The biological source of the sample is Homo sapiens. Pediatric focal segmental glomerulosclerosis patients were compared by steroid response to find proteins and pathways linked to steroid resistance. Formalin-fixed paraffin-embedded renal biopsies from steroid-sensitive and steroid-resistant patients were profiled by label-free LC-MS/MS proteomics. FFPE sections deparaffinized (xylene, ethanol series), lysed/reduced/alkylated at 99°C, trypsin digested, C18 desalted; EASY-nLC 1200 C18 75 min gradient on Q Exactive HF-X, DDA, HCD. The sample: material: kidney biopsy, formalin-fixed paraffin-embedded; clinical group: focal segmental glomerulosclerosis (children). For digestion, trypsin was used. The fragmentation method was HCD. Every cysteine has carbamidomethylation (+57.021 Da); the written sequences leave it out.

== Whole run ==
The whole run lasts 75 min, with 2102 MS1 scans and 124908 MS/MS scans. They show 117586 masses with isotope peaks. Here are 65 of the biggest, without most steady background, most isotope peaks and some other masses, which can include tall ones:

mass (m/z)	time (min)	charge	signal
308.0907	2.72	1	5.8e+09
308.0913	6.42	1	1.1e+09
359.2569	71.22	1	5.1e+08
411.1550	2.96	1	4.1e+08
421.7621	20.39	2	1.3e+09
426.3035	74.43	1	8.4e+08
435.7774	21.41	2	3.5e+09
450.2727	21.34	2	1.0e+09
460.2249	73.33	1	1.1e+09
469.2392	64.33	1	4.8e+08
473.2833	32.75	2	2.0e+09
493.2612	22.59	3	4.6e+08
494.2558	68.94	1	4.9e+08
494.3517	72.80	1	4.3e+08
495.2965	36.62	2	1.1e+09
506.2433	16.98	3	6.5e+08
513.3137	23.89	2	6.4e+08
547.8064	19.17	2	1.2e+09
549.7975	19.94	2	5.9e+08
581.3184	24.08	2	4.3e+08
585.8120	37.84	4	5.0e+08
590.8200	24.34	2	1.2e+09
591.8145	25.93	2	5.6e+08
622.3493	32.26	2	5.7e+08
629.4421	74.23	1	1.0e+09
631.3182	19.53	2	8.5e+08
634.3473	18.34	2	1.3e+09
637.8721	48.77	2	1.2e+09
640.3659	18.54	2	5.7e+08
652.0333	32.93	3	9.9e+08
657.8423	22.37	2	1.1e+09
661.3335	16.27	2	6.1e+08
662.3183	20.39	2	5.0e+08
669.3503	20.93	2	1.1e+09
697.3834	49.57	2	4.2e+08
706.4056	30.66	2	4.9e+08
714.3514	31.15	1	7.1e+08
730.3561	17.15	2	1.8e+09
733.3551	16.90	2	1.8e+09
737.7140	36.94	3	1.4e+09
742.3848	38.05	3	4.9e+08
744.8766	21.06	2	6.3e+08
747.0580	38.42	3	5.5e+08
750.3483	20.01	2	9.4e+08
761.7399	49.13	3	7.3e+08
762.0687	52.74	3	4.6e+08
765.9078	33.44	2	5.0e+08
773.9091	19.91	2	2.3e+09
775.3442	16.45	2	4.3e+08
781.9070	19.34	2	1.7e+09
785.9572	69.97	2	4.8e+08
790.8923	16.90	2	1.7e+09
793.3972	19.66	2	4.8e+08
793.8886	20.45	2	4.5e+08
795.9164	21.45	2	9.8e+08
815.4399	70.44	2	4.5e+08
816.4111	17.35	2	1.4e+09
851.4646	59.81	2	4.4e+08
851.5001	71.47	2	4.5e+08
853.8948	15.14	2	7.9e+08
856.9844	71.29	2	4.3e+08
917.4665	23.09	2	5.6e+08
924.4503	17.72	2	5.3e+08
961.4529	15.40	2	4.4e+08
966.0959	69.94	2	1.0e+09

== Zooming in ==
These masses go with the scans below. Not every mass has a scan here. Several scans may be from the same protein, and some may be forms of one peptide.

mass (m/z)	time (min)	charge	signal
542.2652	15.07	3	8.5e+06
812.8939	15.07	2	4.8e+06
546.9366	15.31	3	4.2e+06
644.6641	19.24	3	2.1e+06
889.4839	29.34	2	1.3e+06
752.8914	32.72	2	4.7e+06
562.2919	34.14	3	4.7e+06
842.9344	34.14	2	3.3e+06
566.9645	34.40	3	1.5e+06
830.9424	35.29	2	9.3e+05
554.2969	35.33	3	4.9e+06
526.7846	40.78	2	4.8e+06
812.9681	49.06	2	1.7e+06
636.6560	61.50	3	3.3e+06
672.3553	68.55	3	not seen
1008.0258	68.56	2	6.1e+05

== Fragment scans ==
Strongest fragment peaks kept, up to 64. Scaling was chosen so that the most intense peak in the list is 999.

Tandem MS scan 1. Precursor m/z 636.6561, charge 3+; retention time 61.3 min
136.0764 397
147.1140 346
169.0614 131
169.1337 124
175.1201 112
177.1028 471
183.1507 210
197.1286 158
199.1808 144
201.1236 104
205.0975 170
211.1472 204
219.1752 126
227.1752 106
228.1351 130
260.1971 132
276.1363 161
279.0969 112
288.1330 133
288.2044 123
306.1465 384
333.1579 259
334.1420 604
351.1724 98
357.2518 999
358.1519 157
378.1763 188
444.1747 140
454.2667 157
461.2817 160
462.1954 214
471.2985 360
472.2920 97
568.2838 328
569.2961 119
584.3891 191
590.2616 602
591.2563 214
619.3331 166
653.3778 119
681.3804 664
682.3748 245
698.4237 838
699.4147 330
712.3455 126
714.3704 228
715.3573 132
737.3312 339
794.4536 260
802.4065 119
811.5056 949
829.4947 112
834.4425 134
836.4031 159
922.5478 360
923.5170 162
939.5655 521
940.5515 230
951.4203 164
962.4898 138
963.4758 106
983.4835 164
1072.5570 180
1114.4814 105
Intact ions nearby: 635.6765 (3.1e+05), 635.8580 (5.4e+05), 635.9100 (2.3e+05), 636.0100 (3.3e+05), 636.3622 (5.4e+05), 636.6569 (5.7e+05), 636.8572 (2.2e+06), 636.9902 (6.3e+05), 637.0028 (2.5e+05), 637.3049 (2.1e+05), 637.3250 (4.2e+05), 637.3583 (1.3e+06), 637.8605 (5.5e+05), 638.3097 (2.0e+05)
What it could be:
#1 HGYPLIIYDVFPDACK - 99%
Source protein: 3-hydroxyisobutyrate dehydrogenase, mitochondrial (HIBADH, P31937)
Labelled peaks:
681.3804,b6
590.2616,y5
136.0764,immonium Y
147.1140,y1
737.3312,y6
568.2838,b5
794.4536,b7
378.1763,y3
1072.5570,b9
951.4203,y8
836.4031,y7
358.1519,b3
653.3778,a6
1114.4814,y9

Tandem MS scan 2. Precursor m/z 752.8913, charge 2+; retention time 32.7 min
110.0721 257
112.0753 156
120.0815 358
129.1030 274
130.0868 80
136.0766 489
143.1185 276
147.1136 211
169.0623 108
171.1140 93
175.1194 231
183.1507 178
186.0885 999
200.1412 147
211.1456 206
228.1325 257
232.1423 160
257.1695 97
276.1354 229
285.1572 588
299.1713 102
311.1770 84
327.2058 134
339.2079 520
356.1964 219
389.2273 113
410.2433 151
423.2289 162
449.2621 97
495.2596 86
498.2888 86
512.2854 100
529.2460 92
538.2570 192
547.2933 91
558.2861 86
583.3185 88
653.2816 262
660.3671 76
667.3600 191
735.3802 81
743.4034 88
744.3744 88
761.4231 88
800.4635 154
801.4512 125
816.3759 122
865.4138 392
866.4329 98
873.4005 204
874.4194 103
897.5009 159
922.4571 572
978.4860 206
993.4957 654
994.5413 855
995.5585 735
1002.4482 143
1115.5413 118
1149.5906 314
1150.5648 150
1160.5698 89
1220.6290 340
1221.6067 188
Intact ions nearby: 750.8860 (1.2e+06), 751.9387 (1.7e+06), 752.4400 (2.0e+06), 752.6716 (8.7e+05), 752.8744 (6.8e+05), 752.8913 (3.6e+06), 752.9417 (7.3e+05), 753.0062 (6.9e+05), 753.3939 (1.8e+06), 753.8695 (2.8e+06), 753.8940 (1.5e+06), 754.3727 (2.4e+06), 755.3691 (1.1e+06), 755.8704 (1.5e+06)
What it could be:
#1 ANVAK[Formyl]AGLVDDFEK - 90%
Source protein: ATP synthase peripheral stalk subunit d, mitochondrial (ATP5PD, O75947)
Labelled peaks:
186.0885,b2
993.4957,y9
285.1572,b3
922.4571,y8
120.0815,immonium F
1220.6290,y11
1149.5906,y10
143.1185,int(VA-CO)
129.1030,y1-H2O
653.2816,y5
356.1964,b4
147.1136,y1
538.2570,y4
423.2289,y3
327.2058,int(VAK[Formyl])
169.0623,b2-NH3
299.1713,int(AK[Formyl]A)
512.2854,b5
171.1140,int(VA)
744.3744,prec-NH3 2+
583.3185,b6
495.2596,b5-NH3
130.0868,y1-NH3

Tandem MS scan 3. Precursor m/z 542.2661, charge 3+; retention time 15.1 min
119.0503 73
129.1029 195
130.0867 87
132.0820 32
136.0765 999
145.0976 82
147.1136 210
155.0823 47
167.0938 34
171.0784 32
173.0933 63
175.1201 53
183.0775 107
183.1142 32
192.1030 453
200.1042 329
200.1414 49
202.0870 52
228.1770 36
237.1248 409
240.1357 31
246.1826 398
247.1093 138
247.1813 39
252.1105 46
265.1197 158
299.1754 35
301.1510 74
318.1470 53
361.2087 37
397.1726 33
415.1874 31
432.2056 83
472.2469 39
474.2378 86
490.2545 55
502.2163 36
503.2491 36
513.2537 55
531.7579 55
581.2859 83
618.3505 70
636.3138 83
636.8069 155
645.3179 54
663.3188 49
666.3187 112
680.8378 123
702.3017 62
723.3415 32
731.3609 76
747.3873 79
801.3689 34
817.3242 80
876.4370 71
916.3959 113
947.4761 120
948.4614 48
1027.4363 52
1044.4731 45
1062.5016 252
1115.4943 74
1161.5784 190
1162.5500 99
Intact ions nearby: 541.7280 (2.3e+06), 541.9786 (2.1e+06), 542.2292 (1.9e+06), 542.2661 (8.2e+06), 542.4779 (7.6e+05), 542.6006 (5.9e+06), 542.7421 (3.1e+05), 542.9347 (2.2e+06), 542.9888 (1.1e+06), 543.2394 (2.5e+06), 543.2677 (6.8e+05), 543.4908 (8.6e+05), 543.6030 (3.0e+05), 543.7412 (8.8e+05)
What it could be:
#1 YTAQVDAEEKEDVK - 99%
Source protein: ATP synthase peripheral stalk subunit d, mitochondrial (ATP5PD, O75947)
Labelled peaks:
136.0765,immonium Y
237.1248,a2
246.1826,y2
200.1042,int(AQ)
1062.5016,y9
147.1136,y1
129.1029,y1-H2O
1161.5784,y10
265.1197,b2
636.8069,y11-NH3 2+
247.1093,b2-H2O
680.8378,y12 2+
947.4761,y8
130.0867,y1-NH3
474.2378,y8 2+
581.2859,y10 2+
636.3138,y11-H2O 2+
145.0976,int(TA-CO)
747.3873,y6
731.3609,y13 2+
301.1510,int(TAQ)
876.4370,y7
618.3505,y5
173.0933,int(TA)
490.2545,y4
531.7579,y9 2+
645.3179,y11 2+
318.1470,b3-H2O
155.0823,int(TA-H2O)
472.2469,y4-H2O
361.2087,y3
502.2163,int(EKED)
299.1754,int(AQV)
415.1874,int(VDAE)

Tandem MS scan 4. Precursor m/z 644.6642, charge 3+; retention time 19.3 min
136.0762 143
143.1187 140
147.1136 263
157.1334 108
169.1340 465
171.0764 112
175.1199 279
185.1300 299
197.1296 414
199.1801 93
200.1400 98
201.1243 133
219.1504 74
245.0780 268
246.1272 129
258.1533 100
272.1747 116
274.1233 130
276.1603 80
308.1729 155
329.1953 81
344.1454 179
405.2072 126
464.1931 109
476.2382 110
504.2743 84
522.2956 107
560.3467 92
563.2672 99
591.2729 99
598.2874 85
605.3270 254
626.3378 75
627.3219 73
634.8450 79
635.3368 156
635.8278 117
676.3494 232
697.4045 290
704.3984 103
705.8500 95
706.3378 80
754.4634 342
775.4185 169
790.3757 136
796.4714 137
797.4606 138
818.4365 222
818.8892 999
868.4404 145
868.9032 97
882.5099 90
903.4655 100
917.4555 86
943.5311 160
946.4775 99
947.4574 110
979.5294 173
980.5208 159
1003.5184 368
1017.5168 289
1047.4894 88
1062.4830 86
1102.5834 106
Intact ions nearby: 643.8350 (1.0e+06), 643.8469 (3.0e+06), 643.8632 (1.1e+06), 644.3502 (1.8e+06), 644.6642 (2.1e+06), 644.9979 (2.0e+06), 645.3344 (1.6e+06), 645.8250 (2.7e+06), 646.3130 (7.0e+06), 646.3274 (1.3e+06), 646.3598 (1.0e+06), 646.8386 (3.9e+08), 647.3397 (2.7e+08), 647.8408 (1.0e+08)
What it could be:
#1 VPVPEDK[Methyl]YTAQVDAEEK - 25%
#2 VPVPED[Methyl]KYTAQVDAEEK - 5%
Source protein: ATP synthase peripheral stalk subunit d, mitochondrial (ATP5PD, O75947), if the peptide is right
Labelled peaks for the leading candidate:
818.8892,y14 2+
169.1340,a2
197.1296,b2
147.1136,y1
868.4404,y15 2+
136.0762,immonium Y
405.2072,y3
476.2382,y4
522.2956,b5
591.2729,y5
705.8500,y12 2+
504.2743,b5-H2O
276.1603,y2

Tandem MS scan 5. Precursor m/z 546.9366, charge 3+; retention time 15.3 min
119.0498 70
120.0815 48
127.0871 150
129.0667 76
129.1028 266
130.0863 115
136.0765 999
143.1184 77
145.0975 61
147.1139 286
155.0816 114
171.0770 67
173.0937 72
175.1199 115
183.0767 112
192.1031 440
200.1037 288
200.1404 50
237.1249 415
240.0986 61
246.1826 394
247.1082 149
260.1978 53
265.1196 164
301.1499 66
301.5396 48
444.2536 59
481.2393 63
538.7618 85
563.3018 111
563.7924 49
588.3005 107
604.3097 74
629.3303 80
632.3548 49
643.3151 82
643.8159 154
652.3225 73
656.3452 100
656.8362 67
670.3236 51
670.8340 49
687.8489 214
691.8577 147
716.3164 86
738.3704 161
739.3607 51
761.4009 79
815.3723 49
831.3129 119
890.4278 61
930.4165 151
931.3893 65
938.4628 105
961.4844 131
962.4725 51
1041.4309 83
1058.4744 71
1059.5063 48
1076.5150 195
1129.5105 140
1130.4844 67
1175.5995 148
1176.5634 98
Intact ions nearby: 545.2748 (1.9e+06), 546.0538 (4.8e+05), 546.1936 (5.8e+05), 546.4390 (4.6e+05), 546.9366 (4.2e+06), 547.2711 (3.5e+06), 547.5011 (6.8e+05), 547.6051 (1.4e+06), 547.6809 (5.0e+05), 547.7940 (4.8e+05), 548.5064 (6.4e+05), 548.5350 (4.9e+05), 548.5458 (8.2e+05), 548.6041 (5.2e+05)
Compared with scan 3, the neutral mass is about 14.01 Da heavier. Recurring here: that scan's b2, y1 and y2. Moved by the same mass, divided by the ion's charge: scan 3's y5 to 632.3548, y6 to 761.4009, y8 to 961.4844, y8 2+ to 481.2393, y9 to 1076.5150.
What it could be:
#1 YTAQVDAEEK[Methyl]EDVK - 50%
#2 YTAQVDAEEKE[Methyl]DVK - 15%
#3 YTAQVDAEEKED[Methyl]VK - 15%
Source protein: ATP synthase peripheral stalk subunit d, mitochondrial (ATP5PD, O75947)
Labelled peaks for the leading candidate:
136.0765,immonium Y
237.1249,a2
246.1826,y2
200.1037,int(AQ)
147.1139,y1
129.1028,y1-H2O
687.8489,y12 2+
1076.5150,y9
265.1196,b2
738.3704,y13 2+
643.8159,y11-NH3 2+
247.1082,b2-H2O
1175.5995,y10
961.4844,y8
130.0863,y1-NH3
155.0816,int(TA-H2O)
588.3005,y10 2+
538.7618,y9 2+
643.3151,y11-H2O 2+
761.4009,y6
652.3225,y11 2+
173.0937,int(TA)
301.1499,int(TAQ)
481.2393,y8 2+
145.0975,int(TA-CO)
632.3548,y5
1059.5063,y9-NH3

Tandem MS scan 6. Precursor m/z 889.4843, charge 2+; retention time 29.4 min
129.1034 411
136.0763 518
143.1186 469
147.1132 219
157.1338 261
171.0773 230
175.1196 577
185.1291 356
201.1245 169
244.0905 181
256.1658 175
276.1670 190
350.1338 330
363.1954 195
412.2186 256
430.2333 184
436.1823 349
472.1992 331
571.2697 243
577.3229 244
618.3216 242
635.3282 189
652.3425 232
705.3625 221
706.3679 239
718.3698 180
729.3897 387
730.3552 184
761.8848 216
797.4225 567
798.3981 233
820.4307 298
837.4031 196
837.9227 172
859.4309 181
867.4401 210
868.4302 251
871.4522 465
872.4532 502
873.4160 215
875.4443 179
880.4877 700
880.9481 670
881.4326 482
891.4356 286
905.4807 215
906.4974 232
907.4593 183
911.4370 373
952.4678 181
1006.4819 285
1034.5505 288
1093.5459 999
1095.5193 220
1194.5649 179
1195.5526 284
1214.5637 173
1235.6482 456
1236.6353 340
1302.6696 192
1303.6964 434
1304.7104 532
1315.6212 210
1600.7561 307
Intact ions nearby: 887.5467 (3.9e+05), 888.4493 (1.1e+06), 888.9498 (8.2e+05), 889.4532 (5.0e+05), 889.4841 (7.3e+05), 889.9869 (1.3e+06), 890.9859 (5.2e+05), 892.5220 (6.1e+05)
What it could be:
#1 AIASSLK[Methyl]SWNETLTSR - 90%
Source protein: ATP synthase peripheral stalk subunit d, mitochondrial (ATP5PD, O75947)
Labelled peaks:
1093.5459,y9
880.4877,prec-H2O 2+
880.9481,prec-NH3 2+
175.1196,y1
797.4225,y14 2+
1235.6482,y10
185.1291,b2
820.4307,y7
1006.4819,y8
157.1338,a2
412.2186,b5-H2O
577.3229,y5
618.3216,y10 2+
706.3679,y6
761.8848,y13 2+
363.1954,y3
1302.6696,b12
430.2333,b5
718.3698,y12 2+
256.1658,b3

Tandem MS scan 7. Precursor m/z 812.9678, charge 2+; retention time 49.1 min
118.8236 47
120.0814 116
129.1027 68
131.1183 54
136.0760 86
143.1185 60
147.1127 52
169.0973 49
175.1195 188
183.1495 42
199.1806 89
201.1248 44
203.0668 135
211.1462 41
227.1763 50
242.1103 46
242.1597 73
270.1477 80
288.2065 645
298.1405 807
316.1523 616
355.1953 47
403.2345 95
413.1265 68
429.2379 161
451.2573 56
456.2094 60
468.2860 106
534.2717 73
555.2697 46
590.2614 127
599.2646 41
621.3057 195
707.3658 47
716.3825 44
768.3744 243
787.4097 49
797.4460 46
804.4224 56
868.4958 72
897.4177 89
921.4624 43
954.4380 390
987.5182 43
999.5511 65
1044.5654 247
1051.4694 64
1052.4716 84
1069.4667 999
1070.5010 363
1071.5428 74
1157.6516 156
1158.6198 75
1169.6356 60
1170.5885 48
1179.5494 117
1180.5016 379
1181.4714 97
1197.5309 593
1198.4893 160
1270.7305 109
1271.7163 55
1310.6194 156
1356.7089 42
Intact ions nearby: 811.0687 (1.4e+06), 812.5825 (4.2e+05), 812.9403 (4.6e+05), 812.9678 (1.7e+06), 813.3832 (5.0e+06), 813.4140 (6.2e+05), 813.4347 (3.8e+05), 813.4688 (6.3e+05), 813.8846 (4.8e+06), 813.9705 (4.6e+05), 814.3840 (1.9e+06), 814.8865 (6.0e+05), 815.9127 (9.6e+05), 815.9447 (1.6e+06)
What it could be: not identified

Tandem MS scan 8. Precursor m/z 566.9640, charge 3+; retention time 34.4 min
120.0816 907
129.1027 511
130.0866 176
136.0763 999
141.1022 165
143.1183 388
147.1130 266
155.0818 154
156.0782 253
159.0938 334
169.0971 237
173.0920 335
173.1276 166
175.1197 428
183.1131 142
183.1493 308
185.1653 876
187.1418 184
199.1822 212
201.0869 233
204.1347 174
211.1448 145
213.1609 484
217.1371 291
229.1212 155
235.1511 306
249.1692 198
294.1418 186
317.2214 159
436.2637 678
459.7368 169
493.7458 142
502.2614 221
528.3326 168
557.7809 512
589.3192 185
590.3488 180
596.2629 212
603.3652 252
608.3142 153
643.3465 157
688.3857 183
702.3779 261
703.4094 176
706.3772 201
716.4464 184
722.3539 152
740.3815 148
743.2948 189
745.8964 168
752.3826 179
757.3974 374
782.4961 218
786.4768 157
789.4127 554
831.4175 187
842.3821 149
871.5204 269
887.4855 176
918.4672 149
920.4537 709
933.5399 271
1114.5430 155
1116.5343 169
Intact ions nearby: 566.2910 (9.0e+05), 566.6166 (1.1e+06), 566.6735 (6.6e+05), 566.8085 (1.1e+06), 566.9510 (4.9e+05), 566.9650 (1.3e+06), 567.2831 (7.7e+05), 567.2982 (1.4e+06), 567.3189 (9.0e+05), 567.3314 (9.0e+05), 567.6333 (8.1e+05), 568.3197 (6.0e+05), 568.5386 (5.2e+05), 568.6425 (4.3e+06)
What it could be: no confident match

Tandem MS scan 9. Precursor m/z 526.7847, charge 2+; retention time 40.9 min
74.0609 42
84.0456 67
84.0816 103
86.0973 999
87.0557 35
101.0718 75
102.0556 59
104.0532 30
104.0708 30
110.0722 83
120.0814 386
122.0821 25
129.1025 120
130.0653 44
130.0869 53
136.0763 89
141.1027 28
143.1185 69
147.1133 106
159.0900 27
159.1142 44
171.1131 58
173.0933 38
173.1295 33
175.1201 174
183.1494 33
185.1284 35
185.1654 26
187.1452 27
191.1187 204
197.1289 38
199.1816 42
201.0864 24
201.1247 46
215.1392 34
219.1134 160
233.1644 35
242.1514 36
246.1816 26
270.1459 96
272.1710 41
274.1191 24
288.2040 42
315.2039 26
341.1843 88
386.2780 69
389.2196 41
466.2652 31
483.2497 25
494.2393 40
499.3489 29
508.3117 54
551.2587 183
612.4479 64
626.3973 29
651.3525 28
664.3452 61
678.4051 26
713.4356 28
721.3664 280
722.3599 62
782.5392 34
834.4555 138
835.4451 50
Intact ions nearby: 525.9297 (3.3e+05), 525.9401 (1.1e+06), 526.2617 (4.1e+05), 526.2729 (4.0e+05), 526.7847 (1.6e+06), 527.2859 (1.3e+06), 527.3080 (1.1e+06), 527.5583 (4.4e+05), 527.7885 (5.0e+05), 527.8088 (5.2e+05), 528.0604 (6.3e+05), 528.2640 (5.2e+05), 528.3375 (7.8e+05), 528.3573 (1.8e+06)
What it could be:
#1 AFIGIGFGDR - 99%
Source protein: Adaptin ear-binding coat-associated protein 2 (NECAP2, Q9NVZ3)
Labelled peaks:
86.0973,immonium L/I
120.0814,immonium F
721.3664,y7
191.1187,a2
551.2587,y5
175.1201,y1
219.1134,b2
834.4555,y8
143.1185,int(IG-CO)
664.3452,y6
171.1131,int(IG)
389.2196,b4
494.2393,y4

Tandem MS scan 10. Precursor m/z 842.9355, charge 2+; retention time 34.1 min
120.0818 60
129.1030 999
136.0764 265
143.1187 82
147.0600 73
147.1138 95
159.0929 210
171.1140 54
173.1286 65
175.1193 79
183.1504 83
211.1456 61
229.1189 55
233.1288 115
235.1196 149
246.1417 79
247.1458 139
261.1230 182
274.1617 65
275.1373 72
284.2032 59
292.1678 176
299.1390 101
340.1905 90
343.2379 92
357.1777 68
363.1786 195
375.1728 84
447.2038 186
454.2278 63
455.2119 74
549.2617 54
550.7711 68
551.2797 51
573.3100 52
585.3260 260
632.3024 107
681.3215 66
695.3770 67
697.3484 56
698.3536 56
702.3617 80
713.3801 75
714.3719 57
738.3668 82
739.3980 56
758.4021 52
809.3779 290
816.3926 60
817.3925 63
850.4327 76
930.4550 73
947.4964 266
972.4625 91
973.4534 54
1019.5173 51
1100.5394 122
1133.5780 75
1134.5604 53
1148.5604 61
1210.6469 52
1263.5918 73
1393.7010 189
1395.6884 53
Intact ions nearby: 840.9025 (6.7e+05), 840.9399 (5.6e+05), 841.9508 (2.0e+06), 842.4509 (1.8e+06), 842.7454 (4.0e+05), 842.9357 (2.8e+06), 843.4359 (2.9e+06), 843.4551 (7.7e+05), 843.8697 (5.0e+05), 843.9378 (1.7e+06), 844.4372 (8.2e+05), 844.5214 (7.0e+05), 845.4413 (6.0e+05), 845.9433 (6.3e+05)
What it could be:
#1 KYPYWPHQPIENL - 99%
Source protein: ATP synthase peripheral stalk subunit d, mitochondrial (ATP5PD, O75947)
Labelled peaks:
809.3779,int(PYWPHQ)
947.4964,y8
136.0764,immonium Y
585.3260,y5
159.0929,immonium W
363.1786,int(PHQ)
1393.7010,y11
447.2038,int(PYW)
292.1678,b2
1100.5394,b8
972.4625,b7
340.1905,int(PIE)
738.3668,b5
702.3617,int(PHQPIE)
246.1417,y2
850.4327,y7
713.3801,y6
1133.5780,y9
930.4550,y8-NH3
275.1373,b2-NH3
550.7711,b8 2+
357.1777,y3-H2O
695.3770,y6-H2O
681.3215,int(PYWPH)
454.2278,int(PIEN)
817.3925,b6-H2O
697.3484,y11 2+
229.1189,y2-NH3
549.2617,int(WPHQ)

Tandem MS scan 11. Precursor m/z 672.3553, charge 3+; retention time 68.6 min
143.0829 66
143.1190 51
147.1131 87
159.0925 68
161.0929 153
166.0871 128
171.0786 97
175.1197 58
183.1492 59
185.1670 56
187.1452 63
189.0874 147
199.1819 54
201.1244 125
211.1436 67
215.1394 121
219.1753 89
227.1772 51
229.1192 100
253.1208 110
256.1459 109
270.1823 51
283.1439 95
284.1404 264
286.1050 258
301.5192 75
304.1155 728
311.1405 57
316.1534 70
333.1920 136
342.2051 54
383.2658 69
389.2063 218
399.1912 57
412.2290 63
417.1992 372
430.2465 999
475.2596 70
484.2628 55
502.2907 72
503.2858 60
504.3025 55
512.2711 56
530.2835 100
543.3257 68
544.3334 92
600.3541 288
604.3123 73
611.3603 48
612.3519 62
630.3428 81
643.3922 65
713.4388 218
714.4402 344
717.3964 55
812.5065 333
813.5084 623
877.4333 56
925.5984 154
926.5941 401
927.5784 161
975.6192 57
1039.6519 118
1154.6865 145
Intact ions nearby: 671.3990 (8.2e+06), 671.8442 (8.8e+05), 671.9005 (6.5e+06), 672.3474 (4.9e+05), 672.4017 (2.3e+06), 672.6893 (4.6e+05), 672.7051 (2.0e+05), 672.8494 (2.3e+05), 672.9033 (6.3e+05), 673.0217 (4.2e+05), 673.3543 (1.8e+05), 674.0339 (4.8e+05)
What it could be:
#1 ISTILFGAAYTCLEAATGR - 90%
Source protein: Aminopeptidase B (RNPEP, Q9H4A4)
Labelled peaks:
333.1920,y3
201.1244,b2
604.3123,y6
475.2596,y5
175.1197,y1
877.4333,y8
717.3964,y7
Likely also present: TSDLIVLGLPWK (2+), giving y1 147.1131, b2 189.0874, b3 304.1155, b4 417.1992, y3 430.2465, b5 530.2835, y5 600.3541, y6 713.4388, y7 812.5065, y8 925.5984

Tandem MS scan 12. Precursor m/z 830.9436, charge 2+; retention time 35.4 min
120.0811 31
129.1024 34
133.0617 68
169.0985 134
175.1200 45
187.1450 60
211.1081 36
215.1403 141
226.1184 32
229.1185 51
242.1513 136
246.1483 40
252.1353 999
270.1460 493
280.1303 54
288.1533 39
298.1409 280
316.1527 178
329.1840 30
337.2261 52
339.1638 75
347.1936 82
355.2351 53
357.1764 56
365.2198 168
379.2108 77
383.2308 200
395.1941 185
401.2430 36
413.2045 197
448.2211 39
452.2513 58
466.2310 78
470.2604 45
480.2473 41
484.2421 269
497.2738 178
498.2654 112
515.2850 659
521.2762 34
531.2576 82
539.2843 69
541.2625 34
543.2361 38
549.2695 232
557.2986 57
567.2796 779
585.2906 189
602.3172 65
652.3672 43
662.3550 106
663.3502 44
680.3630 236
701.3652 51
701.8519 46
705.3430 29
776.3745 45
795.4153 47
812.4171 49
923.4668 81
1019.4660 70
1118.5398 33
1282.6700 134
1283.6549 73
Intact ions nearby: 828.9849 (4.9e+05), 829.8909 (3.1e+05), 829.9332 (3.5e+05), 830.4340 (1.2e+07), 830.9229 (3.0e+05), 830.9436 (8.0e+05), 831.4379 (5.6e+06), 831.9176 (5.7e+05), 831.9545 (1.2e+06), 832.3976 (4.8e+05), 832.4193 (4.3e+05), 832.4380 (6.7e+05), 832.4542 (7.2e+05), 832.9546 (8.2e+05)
What it could be:
#1 IQHPFGSVPFGYGVR - 90%
Source protein: Sterol 26-hydroxylase, mitochondrial (CYP27A1, Q02318)
Labelled peaks:
680.3630,b6
242.1513,b2
1282.6700,y12
662.3550,b6-H2O
379.2108,b3
701.3652,y13-H2O 2+
795.4153,y7
701.8519,y13-NH3 2+
175.1200,y1
120.0811,immonium F

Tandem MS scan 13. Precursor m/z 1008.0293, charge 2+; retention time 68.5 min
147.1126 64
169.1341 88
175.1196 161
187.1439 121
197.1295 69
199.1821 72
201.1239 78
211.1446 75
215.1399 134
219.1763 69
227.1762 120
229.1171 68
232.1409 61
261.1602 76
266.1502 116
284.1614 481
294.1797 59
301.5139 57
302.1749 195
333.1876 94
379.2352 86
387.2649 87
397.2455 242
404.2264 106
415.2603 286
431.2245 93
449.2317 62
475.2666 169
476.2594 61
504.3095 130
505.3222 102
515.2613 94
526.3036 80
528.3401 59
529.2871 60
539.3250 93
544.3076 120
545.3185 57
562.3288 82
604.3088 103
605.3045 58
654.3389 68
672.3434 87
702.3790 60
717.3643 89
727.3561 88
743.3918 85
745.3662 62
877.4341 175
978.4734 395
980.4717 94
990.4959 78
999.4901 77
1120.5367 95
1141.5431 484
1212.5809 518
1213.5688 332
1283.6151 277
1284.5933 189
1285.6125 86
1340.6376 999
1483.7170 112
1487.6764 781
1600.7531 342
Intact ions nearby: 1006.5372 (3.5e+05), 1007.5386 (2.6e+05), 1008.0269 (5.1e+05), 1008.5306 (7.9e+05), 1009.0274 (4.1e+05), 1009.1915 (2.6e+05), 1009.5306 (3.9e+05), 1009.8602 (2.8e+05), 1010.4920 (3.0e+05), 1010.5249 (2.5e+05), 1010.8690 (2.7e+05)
Same neutral mass as scan 11, at another charge and at about the same time. Shared peaks include scan 11's b2, y1, y3, y5, y6 and y8.
What it could be:
#1 ISTILFGAAYTCLEAATGR - 99%
Source protein: Aminopeptidase B (RNPEP, Q9H4A4)
Labelled peaks:
1340.6376,y13
1487.6764,y14
1212.5809,y11
1141.5431,y10
284.1614,b3-H2O
978.4734,y9
1600.7531,y15
415.2603,b4
1283.6151,y12
397.2455,b4-H2O
302.1749,b3
877.4341,y8
475.2666,y5
175.1196,y1
215.1399,int(TI)
187.1439,int(TI-CO)
227.1762,int(IL)
404.2264,y4
604.3088,y6
333.1876,y3
387.2649,a4
201.1239,b2
999.4901,prec-NH3 2+
261.1602,int(LF)
199.1821,int(IL-CO)
197.1295,int(TI-H2O)
232.1409,y2
528.3401,b5

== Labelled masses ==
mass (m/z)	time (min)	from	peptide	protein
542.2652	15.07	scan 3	YTAQVDAEEKEDVK	ATP5PD
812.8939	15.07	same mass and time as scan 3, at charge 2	YTAQVDAEEKEDVK	ATP5PD
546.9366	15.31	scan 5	YTAQVDAEEK[Methyl]EDVK (site uncertain)	ATP5PD
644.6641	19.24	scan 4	VPVPEDK[Methyl]YTAQVDAEEK (only a guess)	ATP5PD, if the peptide is right
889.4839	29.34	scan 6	AIASSLK[Methyl]SWNETLTSR	ATP5PD
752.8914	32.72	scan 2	ANVAK[Formyl]AGLVDDFEK	ATP5PD
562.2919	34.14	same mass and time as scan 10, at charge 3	KYPYWPHQPIENL	ATP5PD
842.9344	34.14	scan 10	KYPYWPHQPIENL	ATP5PD
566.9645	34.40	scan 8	unknown	-
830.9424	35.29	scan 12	IQHPFGSVPFGYGVR	CYP27A1
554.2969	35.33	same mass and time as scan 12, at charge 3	IQHPFGSVPFGYGVR	CYP27A1
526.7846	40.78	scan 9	AFIGIGFGDR	NECAP2
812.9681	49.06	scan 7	unknown	-
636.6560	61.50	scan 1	HGYPLIIYDVFPDACK	HIBADH
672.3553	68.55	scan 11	ISTILFGAAYTCLEAATGR	RNPEP
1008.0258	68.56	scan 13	ISTILFGAAYTCLEAATGR	RNPEP

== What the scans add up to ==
- Scans 2, 3, 5, 6 and 10: 4 peptides of ATP synthase peripheral stalk subunit d, mitochondrial (ATP5PD, O75947). These scans cover residues 26-41, 59-72, 86-99 and 149-161 of its 161 residues. Scan 4 may belong here too.